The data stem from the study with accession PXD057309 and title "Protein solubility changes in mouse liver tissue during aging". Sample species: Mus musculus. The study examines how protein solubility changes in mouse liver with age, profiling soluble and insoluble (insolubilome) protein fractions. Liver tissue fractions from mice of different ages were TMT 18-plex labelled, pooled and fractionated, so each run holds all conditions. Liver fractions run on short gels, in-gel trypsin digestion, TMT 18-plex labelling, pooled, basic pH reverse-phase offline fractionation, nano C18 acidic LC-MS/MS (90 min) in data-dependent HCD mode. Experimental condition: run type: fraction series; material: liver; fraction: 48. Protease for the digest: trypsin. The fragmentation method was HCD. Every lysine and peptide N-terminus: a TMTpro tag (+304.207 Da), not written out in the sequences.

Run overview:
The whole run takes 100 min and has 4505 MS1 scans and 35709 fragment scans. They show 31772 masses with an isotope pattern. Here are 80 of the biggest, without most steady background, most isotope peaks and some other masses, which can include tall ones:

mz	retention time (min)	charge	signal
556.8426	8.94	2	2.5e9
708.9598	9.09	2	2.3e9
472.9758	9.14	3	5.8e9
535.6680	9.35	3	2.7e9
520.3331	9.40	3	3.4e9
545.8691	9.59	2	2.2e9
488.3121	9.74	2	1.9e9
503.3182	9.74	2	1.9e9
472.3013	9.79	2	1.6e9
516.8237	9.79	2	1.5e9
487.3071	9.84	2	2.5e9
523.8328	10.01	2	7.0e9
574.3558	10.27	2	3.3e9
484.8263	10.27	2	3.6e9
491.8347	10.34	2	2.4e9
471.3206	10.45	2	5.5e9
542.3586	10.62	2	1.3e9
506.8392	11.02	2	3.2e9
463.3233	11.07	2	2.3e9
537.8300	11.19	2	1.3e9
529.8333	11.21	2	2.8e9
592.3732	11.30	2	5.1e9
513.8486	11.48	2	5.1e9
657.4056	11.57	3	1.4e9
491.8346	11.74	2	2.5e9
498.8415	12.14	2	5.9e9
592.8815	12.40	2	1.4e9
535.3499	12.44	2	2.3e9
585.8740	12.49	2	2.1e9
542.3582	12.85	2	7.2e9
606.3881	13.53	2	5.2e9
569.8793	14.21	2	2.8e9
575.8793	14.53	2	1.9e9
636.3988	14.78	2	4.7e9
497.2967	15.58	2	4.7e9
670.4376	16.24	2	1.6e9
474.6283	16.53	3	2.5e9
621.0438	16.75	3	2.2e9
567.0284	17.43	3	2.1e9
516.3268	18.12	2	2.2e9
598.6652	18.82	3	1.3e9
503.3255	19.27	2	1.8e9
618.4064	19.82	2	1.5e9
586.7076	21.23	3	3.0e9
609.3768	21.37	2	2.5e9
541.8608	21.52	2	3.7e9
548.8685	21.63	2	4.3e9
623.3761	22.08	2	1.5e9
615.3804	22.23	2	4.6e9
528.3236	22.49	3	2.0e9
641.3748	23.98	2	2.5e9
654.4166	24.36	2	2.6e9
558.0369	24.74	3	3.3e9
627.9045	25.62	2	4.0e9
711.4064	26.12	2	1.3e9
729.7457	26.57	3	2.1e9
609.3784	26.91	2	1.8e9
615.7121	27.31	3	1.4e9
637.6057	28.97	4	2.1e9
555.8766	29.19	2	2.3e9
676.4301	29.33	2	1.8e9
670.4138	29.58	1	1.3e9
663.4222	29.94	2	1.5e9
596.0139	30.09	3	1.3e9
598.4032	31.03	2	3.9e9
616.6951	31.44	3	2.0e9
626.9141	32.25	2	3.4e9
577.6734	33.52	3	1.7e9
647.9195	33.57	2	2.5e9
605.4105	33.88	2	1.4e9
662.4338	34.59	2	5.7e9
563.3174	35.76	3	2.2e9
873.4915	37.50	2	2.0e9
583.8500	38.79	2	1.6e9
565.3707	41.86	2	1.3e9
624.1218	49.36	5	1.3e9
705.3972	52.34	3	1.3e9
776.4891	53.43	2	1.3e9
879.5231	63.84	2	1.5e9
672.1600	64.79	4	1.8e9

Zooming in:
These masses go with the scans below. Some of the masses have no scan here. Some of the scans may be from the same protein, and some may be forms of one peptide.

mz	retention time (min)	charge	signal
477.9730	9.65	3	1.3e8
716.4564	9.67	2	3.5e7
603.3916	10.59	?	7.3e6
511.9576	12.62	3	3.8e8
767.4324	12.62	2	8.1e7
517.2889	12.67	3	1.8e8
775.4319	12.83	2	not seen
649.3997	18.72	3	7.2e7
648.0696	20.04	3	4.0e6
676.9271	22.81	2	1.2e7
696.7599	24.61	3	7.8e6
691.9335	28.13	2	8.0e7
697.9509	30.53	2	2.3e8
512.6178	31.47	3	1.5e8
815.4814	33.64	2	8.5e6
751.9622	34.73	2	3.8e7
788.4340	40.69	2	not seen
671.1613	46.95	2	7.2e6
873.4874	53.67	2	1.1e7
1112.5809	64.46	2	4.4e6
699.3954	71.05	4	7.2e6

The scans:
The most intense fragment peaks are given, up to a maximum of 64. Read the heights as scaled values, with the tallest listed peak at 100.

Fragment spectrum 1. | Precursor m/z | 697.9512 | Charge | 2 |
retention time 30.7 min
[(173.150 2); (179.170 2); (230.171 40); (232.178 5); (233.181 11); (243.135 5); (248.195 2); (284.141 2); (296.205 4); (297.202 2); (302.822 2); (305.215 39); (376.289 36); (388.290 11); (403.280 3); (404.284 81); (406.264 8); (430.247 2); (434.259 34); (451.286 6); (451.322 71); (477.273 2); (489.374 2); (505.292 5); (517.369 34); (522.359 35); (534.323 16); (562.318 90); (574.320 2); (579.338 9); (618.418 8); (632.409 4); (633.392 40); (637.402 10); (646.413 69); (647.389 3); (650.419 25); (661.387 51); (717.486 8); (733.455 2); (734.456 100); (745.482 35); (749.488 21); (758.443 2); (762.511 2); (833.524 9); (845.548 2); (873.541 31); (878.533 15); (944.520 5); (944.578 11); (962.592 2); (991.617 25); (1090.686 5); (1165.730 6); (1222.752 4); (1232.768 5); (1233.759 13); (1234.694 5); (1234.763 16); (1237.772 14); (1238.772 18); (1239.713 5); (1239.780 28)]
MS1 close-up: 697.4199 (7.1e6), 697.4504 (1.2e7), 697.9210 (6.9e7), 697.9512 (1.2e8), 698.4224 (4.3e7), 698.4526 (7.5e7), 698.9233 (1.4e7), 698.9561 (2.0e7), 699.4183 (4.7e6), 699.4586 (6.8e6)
Peak annotations: {"451.322": "y(1)", "522.359": "y(2)", "650.419": "y(3)", "749.488": "y(4)", "878.533": "y(5)", "991.617": "y(6)", "404.284": "b(1)", "517.369": "b(2)", "646.413": "b(3)", "745.482": "b(4)", "873.541": "b(5)", "944.578": "b(6)", "632.409": "y(3)-H2O", "633.392": "y(3)-NH3", "376.289": "a(1)", "489.374": "a(2)", "618.418": "a(3)", "717.486": "a(4)", "845.548": "a(5)", "243.135": "internal-IE", "305.215": "intact tag"}
Peptide candidates:
#1 VIEVQAK, high
Source protein: Ester hydrolase C11orf54 homolog (Q91V76)

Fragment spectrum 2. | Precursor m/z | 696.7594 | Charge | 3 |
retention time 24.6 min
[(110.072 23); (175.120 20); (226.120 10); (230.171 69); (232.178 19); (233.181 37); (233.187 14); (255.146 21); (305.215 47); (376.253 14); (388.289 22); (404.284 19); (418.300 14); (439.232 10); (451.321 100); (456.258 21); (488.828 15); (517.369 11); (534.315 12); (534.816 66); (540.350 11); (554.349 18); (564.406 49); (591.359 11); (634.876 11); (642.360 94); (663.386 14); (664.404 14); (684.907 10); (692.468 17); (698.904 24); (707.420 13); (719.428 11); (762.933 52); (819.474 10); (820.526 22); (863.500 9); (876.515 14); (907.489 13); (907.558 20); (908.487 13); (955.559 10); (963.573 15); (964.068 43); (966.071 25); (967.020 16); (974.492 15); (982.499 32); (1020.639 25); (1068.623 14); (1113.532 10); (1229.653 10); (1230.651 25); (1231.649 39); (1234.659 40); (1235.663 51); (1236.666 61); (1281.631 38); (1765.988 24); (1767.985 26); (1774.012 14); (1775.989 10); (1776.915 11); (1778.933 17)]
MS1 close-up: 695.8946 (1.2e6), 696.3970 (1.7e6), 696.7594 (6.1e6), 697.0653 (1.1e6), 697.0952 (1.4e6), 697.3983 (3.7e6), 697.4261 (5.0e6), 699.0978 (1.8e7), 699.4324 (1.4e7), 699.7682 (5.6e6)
Peak annotations: {"451.321": "y(1)", "564.406": "y(2)", "692.468": "y(3)", "820.526": "y(5)", "907.558": "y(6)", "1020.639": "y(7)", "1068.623": "b(4)", "534.816": "b(4)²⁺", "591.359": "b(5)²⁺", "634.876": "b(6)²⁺", "663.386": "b(7)²⁺", "698.904": "b(8)²⁺", "762.933": "b(9)²⁺", "819.474": "b(10)²⁺", "305.215": "intact tag"}
Peptide candidates:
#1 KESDLSGAQIK, high
Source protein: Lamin-B1 (Lmnb1, P14733)
Likely co-fragmented peptide: AKPAMPQDSVPSPR [z=3] - y(1) 175.120, y(4) 456.258, y(6) 642.360, y(9) 982.499, y(12) 1281.631

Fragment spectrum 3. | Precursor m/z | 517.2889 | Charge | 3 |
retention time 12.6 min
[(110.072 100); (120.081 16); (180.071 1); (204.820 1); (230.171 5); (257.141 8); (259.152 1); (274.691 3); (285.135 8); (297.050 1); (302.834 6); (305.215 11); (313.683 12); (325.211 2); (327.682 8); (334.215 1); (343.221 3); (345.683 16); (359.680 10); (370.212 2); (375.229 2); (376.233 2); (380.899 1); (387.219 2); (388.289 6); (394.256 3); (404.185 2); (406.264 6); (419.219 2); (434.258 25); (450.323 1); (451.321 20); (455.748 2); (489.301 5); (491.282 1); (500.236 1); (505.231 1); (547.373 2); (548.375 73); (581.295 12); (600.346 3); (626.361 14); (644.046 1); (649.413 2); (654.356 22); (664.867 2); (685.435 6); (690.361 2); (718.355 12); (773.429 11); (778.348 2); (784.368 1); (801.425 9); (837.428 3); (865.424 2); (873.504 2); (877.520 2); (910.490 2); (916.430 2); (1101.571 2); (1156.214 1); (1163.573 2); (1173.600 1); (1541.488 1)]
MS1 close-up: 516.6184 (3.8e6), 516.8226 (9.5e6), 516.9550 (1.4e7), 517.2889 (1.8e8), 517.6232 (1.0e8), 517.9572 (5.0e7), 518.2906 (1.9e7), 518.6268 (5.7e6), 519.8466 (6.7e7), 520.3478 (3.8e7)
Peak annotations: {"451.321": "y(1)", "548.375": "y(2)", "274.691": "y(2)²⁺", "685.435": "y(3)", "343.221": "y(3)²⁺", "434.258": "b(1)", "581.295": "b(2)", "718.355": "b(3)", "359.680": "b(3)²⁺", "865.424": "b(4)", "654.356": "b(3)-CH4SO", "801.425": "b(4)-CH4SO", "406.264": "a(1)", "690.361": "a(3)", "837.428": "a(4)", "257.141": "internal-HF-CO", "285.135": "internal-HF", "110.072": "H immonium", "120.081": "F immonium", "305.215": "intact tag"}
Peptide candidates:
#1 EM(ox)HFHPK, high
Source protein: Pyruvate carboxylase, mitochondrial (Pc, Q05920)

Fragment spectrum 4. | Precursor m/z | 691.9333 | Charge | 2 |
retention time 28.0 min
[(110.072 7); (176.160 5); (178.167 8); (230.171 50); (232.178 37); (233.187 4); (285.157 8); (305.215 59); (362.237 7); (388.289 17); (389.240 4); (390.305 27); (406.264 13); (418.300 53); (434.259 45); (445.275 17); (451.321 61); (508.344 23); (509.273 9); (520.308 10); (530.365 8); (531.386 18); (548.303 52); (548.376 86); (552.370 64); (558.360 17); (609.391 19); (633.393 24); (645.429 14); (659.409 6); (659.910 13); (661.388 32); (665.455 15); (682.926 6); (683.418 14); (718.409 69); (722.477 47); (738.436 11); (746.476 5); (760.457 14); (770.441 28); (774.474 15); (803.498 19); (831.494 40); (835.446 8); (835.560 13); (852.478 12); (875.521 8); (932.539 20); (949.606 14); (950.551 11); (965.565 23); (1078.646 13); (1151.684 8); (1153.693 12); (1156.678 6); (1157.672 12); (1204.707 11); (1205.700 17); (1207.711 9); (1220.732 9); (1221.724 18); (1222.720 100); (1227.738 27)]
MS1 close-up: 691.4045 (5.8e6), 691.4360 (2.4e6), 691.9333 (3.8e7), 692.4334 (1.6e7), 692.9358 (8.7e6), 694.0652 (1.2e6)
Peak annotations: {"451.321": "y(1)", "552.370": "y(2)", "665.455": "y(3)", "722.477": "y(4)", "835.560": "y(5)", "949.606": "y(6)", "434.259": "b(1)", "548.303": "b(2)", "661.388": "b(3)", "718.409": "b(4)", "831.494": "b(5)", "932.539": "b(6)", "406.264": "a(1)", "520.308": "a(2)", "633.393": "a(3)", "803.498": "a(5)", "682.926": "precursor-H2O²⁺", "683.418": "precursor-NH3²⁺", "285.157": "internal-NLG", "305.215": "intact tag"}
Peptide candidates:
#1 ENLGITK, high
Source protein: Solute carrier organic anion transporter family member 1A1 (Slco1a1, Q9QXZ6)

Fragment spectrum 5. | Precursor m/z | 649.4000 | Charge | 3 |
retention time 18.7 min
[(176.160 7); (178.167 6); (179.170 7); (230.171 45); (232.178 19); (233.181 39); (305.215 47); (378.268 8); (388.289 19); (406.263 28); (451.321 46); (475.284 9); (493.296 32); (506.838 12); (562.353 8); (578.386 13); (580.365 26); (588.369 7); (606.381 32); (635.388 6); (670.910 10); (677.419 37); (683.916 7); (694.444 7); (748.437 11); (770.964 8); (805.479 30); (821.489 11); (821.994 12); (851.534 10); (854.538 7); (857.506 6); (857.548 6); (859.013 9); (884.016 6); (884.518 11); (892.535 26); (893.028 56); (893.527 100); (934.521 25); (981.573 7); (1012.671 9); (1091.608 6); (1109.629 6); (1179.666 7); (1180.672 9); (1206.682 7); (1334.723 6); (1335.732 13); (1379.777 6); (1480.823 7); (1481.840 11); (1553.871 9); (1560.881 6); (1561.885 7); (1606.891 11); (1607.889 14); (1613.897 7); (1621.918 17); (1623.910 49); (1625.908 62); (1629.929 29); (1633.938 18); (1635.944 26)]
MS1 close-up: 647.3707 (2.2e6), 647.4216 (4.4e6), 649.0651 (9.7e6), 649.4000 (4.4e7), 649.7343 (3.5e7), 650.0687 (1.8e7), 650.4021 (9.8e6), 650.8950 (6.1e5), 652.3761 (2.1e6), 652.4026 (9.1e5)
Peak annotations: {"451.321": "y(1)", "580.365": "y(2)", "1012.671": "y(3)", "506.838": "y(3)²⁺", "635.388": "y(5)²⁺", "670.910": "y(6)²⁺", "770.964": "y(8)²⁺", "406.263": "b(1)", "493.296": "b(2)", "606.381": "b(3)", "677.419": "b(4)", "805.479": "b(5)", "934.521": "b(6)", "683.916": "b(7)²⁺", "748.437": "b(8)²⁺", "562.353": "y(2)-H2O", "475.284": "b(2)-H2O", "588.369": "b(3)-H2O", "378.268": "a(1)", "578.386": "a(3)", "305.215": "intact tag"}
Peptide candidates:
#1 TSLAQEKEK, high
Source protein: Glutamyl aminopeptidase (Enpep, P16406)

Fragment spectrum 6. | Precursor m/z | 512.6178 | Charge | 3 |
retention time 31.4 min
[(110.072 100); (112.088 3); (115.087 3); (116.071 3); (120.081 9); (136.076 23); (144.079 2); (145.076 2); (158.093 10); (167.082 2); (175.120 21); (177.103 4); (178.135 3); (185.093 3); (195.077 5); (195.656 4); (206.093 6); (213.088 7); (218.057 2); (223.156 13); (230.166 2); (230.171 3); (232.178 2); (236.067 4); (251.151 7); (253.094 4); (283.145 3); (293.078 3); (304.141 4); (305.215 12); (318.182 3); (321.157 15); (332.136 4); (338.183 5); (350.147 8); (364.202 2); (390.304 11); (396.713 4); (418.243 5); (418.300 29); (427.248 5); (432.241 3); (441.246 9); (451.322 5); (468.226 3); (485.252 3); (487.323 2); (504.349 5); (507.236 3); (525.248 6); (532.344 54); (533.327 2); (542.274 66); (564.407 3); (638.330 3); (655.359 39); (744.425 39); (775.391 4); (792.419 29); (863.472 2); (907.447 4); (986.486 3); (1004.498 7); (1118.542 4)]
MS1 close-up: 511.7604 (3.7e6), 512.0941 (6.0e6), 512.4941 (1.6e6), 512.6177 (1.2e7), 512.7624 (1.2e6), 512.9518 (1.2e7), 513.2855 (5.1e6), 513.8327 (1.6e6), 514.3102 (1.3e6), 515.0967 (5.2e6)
Peak annotations: {"175.120": "y(1)", "338.183": "y(2)", "485.252": "y(3)", "542.274": "y(4)", "655.359": "y(5)", "792.419": "y(6)", "396.713": "y(6)²⁺", "907.447": "y(7)", "1004.498": "y(8)", "1118.542": "y(9)", "418.300": "b(1)", "532.344": "b(2)", "744.425": "b(4)", "441.246": "b(5)²⁺", "158.093": "y(1)-NH3", "321.157": "y(2)-NH3", "468.226": "y(3)-NH3", "525.248": "y(4)-NH3", "638.330": "y(5)-NH3", "775.391": "y(6)-NH3", "986.486": "y(8)-H2O", "863.472": "b(5)-H2O", "432.241": "b(5)-H2O²⁺", "390.304": "a(1)", "504.349": "a(2)", "185.093": "internal-PD-CO", "213.088": "internal-PD", "223.156": "internal-HI-CO", "251.151": "internal-HI", "253.094": "internal-DH", "318.182": "internal-IGF", "350.147": "internal-PDH", "110.072": "H immonium", "112.088": "R-NH3 immonium", "120.081": "F immonium", "136.076": "Y immonium", "305.215": "intact tag"}
Peptide candidates:
#1 INPDHIGFYR, high
Source protein: Glutamyl aminopeptidase (Enpep, P16406)

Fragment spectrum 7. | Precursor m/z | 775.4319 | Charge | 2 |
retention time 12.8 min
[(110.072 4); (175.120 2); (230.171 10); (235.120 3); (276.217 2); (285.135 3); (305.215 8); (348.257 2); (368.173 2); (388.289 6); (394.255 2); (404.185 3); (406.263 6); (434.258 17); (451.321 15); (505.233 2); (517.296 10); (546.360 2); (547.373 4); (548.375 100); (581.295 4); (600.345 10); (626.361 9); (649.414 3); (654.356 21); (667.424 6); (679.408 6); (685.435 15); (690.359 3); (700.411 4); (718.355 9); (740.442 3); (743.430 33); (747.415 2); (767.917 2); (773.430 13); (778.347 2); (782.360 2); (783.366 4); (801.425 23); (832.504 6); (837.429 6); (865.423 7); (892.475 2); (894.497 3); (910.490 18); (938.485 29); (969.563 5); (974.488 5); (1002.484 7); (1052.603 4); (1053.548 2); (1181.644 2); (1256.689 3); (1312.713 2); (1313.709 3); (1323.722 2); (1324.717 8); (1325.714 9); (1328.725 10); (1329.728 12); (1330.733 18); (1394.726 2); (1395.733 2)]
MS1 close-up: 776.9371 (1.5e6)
Same neutral mass as scan 3, in a different charge state and at about the same time. The peaks in common include that scan's b(1), b(2), b(3), b(4), y(1), y(2) and y(3).
Peak annotations: {"451.321": "y(1)", "548.375": "y(2)", "685.435": "y(3)", "832.504": "y(4)", "969.563": "y(5)", "434.258": "b(1)", "581.295": "b(2)", "718.355": "b(3)", "865.423": "b(4)", "1002.484": "b(5)", "667.424": "y(3)-H2O", "1052.603": "y(6)-CH4SO", "517.296": "b(2)-CH4SO", "654.356": "b(3)-CH4SO", "801.425": "b(4)-CH4SO", "938.485": "b(5)-CH4SO", "406.263": "a(1)", "690.359": "a(3)", "837.429": "a(4)", "974.488": "a(5)", "743.430": "precursor-CH4SO²⁺", "110.072": "H immonium", "305.215": "intact tag"}
Peptide candidates:
#1 EM(ox)HFHPK, high
Source protein: Pyruvate carboxylase, mitochondrial (Pc, Q05920)

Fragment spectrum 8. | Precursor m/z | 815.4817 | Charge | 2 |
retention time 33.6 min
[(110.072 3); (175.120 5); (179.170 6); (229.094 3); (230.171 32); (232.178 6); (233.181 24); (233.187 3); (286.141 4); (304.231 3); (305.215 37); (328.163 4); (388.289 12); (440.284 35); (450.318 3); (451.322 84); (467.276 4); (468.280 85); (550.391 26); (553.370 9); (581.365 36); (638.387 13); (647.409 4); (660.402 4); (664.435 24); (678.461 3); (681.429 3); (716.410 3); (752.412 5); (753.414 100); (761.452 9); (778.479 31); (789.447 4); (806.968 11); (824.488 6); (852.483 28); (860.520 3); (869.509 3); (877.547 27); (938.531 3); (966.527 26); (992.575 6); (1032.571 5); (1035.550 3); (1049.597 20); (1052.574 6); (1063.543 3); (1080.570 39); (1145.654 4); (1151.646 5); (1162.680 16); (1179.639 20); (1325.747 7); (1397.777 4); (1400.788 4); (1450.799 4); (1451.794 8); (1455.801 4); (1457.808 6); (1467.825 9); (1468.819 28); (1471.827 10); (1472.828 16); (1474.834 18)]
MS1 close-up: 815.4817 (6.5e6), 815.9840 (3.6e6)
Peak annotations: {"451.322": "y(1)", "550.391": "y(2)", "664.435": "y(3)", "778.479": "y(4)", "877.547": "y(5)", "992.575": "y(6)", "1049.597": "y(7)", "1162.680": "y(8)", "468.280": "b(1)", "581.365": "b(2)", "638.387": "b(3)", "753.414": "b(4)", "852.483": "b(5)", "966.527": "b(6)", "1080.570": "b(7)", "1179.639": "b(8)", "647.409": "y(3)-NH3", "761.452": "y(4)-NH3", "860.520": "y(5)-NH3", "1032.571": "y(7)-NH3", "1145.654": "y(8)-NH3", "1063.543": "b(7)-NH3", "440.284": "a(1)", "553.370": "a(2)", "824.488": "a(5)", "938.531": "a(6)", "1052.574": "a(7)", "1151.646": "a(8)", "806.968": "precursor-NH3²⁺", "229.094": "internal-NN", "286.141": "internal-LGD", "328.163": "internal-VNN", "305.215": "intact tag"}
Peptide candidates:
#1 YLGDVNNVK, high
Source protein: Ectonucleotide pyrophosphatase/phosphodiesterase family member 1 (Enpp1, P06802)

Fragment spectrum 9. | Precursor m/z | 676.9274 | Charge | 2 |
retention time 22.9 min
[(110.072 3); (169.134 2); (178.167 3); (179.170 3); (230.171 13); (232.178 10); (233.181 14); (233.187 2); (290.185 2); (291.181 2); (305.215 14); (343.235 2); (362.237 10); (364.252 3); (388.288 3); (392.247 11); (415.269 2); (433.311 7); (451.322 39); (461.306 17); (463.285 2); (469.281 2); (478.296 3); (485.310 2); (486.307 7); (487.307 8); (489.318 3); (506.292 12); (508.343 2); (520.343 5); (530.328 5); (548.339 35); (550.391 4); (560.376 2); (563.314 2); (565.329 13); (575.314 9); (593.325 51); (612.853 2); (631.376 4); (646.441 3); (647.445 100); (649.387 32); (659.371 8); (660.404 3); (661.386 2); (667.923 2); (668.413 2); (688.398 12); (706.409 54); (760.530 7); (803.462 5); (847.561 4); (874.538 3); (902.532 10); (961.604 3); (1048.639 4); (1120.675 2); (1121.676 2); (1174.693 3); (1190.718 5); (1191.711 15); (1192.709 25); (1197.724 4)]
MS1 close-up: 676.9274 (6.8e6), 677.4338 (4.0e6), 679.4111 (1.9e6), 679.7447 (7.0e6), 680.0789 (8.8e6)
Peak annotations: {"451.322": "y(1)", "550.391": "y(2)", "647.445": "y(3)", "760.530": "y(4)", "847.561": "y(5)", "961.604": "y(6)", "392.247": "b(1)", "506.292": "b(2)", "593.325": "b(3)", "706.409": "b(4)", "803.462": "b(5)", "902.532": "b(6)", "433.311": "y(1)-H2O", "575.314": "b(3)-H2O", "688.398": "b(4)-H2O", "364.252": "a(1)", "478.296": "a(2)", "565.329": "a(3)", "874.538": "a(6)", "667.923": "precursor-H2O²⁺", "668.413": "precursor-NH3²⁺", "305.215": "intact tag"}
Peptide candidates:
#1 SNSLPVK, high
Source protein: Calmin (Clmn, Q8C5W0)

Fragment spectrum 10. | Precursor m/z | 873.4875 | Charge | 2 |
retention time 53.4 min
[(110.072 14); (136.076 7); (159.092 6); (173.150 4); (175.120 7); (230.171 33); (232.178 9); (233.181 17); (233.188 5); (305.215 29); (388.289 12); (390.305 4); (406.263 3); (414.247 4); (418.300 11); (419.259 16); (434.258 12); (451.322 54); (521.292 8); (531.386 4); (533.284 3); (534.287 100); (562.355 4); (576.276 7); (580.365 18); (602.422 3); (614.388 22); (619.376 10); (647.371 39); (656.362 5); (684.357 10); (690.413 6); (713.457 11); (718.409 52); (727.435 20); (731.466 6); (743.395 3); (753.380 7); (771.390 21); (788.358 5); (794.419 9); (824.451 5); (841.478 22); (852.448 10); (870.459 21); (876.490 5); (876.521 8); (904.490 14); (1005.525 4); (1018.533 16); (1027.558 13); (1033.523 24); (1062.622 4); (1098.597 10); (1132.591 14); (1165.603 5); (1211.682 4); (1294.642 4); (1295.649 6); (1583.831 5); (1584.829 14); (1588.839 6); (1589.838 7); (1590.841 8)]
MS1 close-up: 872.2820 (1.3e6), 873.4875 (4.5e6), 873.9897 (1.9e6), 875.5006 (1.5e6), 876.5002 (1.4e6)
Peak annotations: {"451.322": "y(1)", "614.388": "y(2)", "713.457": "y(3)", "876.521": "y(4)", "1062.622": "y(6)", "434.258": "b(1)", "521.292": "b(2)", "684.357": "b(3)", "771.390": "b(4)", "870.459": "b(5)", "1033.523": "b(6)", "1132.591": "b(7)", "1295.649": "b(8)", "753.380": "b(4)-H2O", "852.448": "b(5)-H2O", "406.263": "a(1)", "656.362": "a(3)", "743.395": "a(4)", "1005.525": "a(6)", "136.076": "Y immonium", "305.215": "intact tag"}
Peptide candidates:
#1 ESYSVYVYK, high
Source protein: Histone H2B type 1-C/E/G (H2bc4, Q6ZWY9) (or a close relative)
Likely co-fragmented peptide: NDIAWNFEK [z=2] - b(2) 534.287, y(2) 580.365, b(3) 647.371, b(4) 718.409, y(3) 727.435, y(4) 841.478, b(5) 904.490, b(6) 1018.533, y(5) 1027.558, y(6) 1098.597, b(7) 1165.603, y(7) 1211.682, b(8) 1294.642

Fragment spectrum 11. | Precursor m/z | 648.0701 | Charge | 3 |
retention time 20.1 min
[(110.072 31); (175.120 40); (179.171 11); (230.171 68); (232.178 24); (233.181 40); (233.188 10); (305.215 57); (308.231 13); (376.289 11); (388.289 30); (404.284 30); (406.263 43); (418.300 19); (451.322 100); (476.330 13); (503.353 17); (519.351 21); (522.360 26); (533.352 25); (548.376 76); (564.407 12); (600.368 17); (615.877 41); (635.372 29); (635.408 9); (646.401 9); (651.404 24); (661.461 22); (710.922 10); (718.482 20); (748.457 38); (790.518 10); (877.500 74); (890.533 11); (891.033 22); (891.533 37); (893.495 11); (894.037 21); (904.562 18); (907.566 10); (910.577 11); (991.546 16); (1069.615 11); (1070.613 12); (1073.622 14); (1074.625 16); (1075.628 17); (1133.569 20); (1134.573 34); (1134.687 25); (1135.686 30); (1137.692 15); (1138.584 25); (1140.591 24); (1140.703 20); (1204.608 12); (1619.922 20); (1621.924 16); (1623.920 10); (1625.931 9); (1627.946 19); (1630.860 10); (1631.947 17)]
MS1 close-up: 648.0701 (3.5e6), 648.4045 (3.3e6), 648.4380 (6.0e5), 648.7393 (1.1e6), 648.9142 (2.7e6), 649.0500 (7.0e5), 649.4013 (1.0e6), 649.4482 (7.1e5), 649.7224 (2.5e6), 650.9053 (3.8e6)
Peak annotations: {"451.322": "y(1)", "522.360": "y(2)", "651.404": "y(3)", "877.500": "y(5)", "991.546": "y(6)", "406.263": "b(1)", "519.351": "b(2)", "476.330": "b(3)²⁺", "533.352": "b(4)²⁺", "646.401": "b(6)²⁺", "710.922": "b(7)²⁺", "305.215": "intact tag"}
Peptide candidates:
#1 TIKNPEEAK, high
Source protein: Lymphatic vessel endothelial hyaluronic acid receptor 1 (Lyve1, Q8BHC0)

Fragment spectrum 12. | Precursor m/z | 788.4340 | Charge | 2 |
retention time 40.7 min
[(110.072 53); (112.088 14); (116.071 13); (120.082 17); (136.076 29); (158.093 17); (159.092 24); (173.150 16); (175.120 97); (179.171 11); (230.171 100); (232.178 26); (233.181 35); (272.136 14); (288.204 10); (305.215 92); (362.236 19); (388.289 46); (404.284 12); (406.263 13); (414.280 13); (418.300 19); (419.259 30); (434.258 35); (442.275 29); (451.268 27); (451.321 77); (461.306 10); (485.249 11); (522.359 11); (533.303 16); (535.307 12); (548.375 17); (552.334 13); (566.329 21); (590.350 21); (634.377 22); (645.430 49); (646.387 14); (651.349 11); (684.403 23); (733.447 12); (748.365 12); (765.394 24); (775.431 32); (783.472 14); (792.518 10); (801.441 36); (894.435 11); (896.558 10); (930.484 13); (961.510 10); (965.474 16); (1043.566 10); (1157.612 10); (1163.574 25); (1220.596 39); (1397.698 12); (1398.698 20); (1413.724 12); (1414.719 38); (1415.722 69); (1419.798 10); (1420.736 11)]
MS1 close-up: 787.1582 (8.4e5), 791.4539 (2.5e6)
Peak annotations: {"175.120": "y(1)", "801.441": "y(6)", "930.484": "y(7)", "1043.566": "y(8)", "1157.612": "y(9)", "419.259": "b(1)", "533.303": "b(2)", "646.387": "b(3)", "775.431": "b(4)", "961.510": "b(5)", "158.093": "y(1)-NH3", "272.136": "y(2)-NH3", "485.249": "y(4)-NH3", "112.088": "R-NH3 immonium", "159.092": "W immonium", "305.215": "intact tag"}
Peptide candidates:
#1 NNIEWLNVNR, high
Source protein: Glutamyl aminopeptidase (Enpep, P16406)
Likely co-fragmented peptide: HIEVLIDK [z=2] - y(1) 451.321, b(3) 684.403, b(4) 783.472, y(4) 792.518, b(5) 896.558

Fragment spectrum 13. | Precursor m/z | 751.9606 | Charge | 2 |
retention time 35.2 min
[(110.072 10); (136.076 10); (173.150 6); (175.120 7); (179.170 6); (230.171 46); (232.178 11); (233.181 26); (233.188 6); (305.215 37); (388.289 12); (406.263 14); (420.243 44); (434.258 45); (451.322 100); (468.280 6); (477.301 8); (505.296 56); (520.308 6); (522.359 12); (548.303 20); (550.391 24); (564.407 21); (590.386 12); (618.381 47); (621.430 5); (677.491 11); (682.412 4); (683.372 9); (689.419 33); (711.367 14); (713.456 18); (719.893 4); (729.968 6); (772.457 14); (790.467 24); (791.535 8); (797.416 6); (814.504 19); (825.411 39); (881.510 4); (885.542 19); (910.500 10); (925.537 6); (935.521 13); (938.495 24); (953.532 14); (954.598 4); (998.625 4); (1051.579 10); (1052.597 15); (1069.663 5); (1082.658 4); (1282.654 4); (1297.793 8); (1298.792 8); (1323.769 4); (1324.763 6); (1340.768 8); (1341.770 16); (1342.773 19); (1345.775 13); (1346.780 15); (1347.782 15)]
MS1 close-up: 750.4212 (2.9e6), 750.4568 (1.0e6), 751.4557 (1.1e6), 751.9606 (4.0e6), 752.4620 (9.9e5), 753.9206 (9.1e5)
Peak annotations: {"451.322": "y(1)", "550.391": "y(2)", "713.456": "y(3)", "814.504": "y(4)", "885.542": "y(5)", "998.625": "y(6)", "1069.663": "y(7)", "434.258": "b(1)", "505.296": "b(2)", "618.381": "b(3)", "689.419": "b(4)", "790.467": "b(5)", "953.532": "b(6)", "1052.597": "b(7)", "772.457": "b(5)-H2O", "935.521": "b(6)-H2O", "406.263": "a(1)", "477.301": "a(2)", "590.386": "a(3)", "925.537": "a(6)", "136.076": "Y immonium", "305.215": "intact tag"}
Peptide candidates:
#1 EAIATYVK, high
Source protein: Protein SCO1 homolog, mitochondrial (Sco1, Q5SUC9)

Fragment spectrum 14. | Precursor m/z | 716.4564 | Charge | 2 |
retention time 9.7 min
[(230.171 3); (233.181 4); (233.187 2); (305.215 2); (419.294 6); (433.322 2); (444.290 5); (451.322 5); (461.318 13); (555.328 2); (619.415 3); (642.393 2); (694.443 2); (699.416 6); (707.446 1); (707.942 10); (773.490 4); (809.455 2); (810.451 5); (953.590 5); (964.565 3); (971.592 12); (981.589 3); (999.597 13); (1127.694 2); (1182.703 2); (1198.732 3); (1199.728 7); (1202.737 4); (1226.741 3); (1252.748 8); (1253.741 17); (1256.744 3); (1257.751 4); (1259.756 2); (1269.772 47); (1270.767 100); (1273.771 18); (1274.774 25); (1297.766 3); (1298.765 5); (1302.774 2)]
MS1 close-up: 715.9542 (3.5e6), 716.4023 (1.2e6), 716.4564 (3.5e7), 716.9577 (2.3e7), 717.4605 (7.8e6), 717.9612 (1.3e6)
Peak annotations: {"451.322": "y(1)", "619.415": "y(3)", "773.490": "y(5)", "971.592": "y(7)", "461.318": "b(1)", "981.589": "b(7)", "953.590": "y(7)-H2O", "642.393": "b(3)-NH3", "699.416": "b(4)-NH3", "964.565": "b(7)-NH3", "433.322": "a(1)", "707.446": "precursor-H2O²⁺", "707.942": "precursor-NH3²⁺", "305.215": "intact tag"}
Peptide candidates:
#1 RPTGPPAK, fairly high
Source protein: Allograft inflammatory factor 1 (Aif1, O70200)

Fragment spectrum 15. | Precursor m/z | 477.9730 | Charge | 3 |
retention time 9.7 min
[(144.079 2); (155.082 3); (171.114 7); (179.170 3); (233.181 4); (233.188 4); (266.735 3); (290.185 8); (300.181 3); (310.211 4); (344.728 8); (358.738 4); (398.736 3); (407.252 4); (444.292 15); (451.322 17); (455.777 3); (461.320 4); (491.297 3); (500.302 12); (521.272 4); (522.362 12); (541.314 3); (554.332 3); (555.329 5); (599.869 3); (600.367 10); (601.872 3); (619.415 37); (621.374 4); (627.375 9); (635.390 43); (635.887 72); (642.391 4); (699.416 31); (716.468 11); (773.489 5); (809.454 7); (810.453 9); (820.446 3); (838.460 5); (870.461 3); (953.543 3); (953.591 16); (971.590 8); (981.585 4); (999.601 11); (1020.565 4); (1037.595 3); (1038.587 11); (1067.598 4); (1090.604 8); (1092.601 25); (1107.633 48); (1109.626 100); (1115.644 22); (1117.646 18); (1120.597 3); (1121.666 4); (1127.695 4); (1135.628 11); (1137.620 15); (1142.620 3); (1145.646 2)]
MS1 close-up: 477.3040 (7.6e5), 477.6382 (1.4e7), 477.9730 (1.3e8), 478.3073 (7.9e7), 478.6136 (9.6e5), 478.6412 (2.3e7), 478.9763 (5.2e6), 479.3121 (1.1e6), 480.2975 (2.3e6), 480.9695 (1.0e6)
Same neutral mass as scan 14, in a different charge state and at about the same time. Recurring here: scan 14's b(1), b(7), y(1), y(3), y(5) and y(7).
Peak annotations: {"451.322": "y(1)", "522.362": "y(2)", "619.415": "y(3)", "310.211": "y(3)²⁺", "716.468": "y(4)", "358.738": "y(4)²⁺", "773.489": "y(5)", "971.590": "y(7)", "461.320": "b(1)", "407.252": "b(5)²⁺", "455.777": "b(6)²⁺", "981.585": "b(7)", "491.297": "b(7)²⁺", "642.391": "b(3)-NH3", "699.416": "b(4)-NH3", "398.736": "b(5)-NH3²⁺", "953.591": "a(7)", "521.272": "internal-PTGPPA"}
Peptide candidates:
#1 RPTGPPAK, high
Source protein: Allograft inflammatory factor 1 (Aif1, O70200)

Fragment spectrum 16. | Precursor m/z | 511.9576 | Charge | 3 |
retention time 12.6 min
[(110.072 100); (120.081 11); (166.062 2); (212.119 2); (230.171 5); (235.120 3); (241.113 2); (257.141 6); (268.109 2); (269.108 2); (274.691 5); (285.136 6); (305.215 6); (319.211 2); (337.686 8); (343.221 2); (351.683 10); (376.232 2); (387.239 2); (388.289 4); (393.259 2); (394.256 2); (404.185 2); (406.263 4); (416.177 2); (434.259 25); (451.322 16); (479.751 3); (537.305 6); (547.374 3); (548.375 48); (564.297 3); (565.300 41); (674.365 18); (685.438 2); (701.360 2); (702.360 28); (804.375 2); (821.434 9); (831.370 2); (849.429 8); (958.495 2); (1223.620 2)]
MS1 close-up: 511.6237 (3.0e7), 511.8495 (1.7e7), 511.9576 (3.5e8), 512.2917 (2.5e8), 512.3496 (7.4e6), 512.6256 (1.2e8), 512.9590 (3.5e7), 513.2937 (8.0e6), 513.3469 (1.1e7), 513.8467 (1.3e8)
Compared with scan 3, this peptide measures about 15.99 Da lighter. Recurring here: that scan's b(1), y(1), y(2), y(2)²⁺, y(3) and y(3)²⁺. Moved by the same mass, divided by the ion's charge: that scan's b(2) to 565.300, b(3) to 702.360, b(3)²⁺ to 351.683, b(4) to 849.429.
Peak annotations: {"451.322": "y(1)", "548.375": "y(2)", "274.691": "y(2)²⁺", "685.438": "y(3)", "343.221": "y(3)²⁺", "434.259": "b(1)", "565.300": "b(2)", "702.360": "b(3)", "351.683": "b(3)²⁺", "849.429": "b(4)", "406.263": "a(1)", "537.305": "a(2)", "674.365": "a(3)", "821.434": "a(4)", "235.120": "internal-HP", "241.113": "internal-MH-CO", "257.141": "internal-HF-CO", "269.108": "internal-MH", "285.136": "internal-HF", "416.177": "internal-MHF", "110.072": "H immonium", "120.081": "F immonium", "305.215": "intact tag"}
Peptide candidates:
#1 EMHFHPK, high
Source protein: Pyruvate carboxylase, mitochondrial (Pc, Q05920)

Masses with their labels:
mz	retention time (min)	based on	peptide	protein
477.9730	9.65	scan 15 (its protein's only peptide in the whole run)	RPTGPPAK	Aif1 (rests on one peptide)
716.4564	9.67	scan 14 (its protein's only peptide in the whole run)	RPTGPPAK	Aif1 (rests on one peptide)
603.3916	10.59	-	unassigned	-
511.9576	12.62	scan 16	EMHFHPK	Pc
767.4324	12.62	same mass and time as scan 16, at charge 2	EMHFHPK	Pc
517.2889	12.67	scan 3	EM(ox)HFHPK	Pc
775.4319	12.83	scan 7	EM(ox)HFHPK	Pc
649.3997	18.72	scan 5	TSLAQEKEK	Enpep
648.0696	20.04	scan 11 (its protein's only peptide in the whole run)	TIKNPEEAK	Lyve1 (rests on one peptide)
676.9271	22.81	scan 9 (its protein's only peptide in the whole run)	SNSLPVK	Clmn (rests on one peptide)
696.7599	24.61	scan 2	KESDLSGAQIK	Lmnb1
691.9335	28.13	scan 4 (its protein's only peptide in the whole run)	ENLGITK	Slco1a1 (rests on one peptide)
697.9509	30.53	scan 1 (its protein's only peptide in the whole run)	VIEVQAK	Ester hydrolase C11orf54 homolog (Q91V76) (rests on one peptide)
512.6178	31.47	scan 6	INPDHIGFYR	Enpep
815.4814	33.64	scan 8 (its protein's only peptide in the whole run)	YLGDVNNVK	Enpp1 (rests on one peptide)
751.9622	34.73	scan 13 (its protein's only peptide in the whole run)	EAIATYVK	Sco1 (rests on one peptide)
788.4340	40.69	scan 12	NNIEWLNVNR	Enpep
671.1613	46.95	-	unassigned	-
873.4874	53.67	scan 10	ESYSVYVYK	H2bc4 (or a close relative)
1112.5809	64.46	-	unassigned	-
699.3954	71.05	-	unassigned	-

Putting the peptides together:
- Scans 5, 6 and 12: 3 peptides of Glutamyl aminopeptidase (Enpep, P16406). These scans cover residues 610-619, 801-809 and 925-934 of its 945 residues.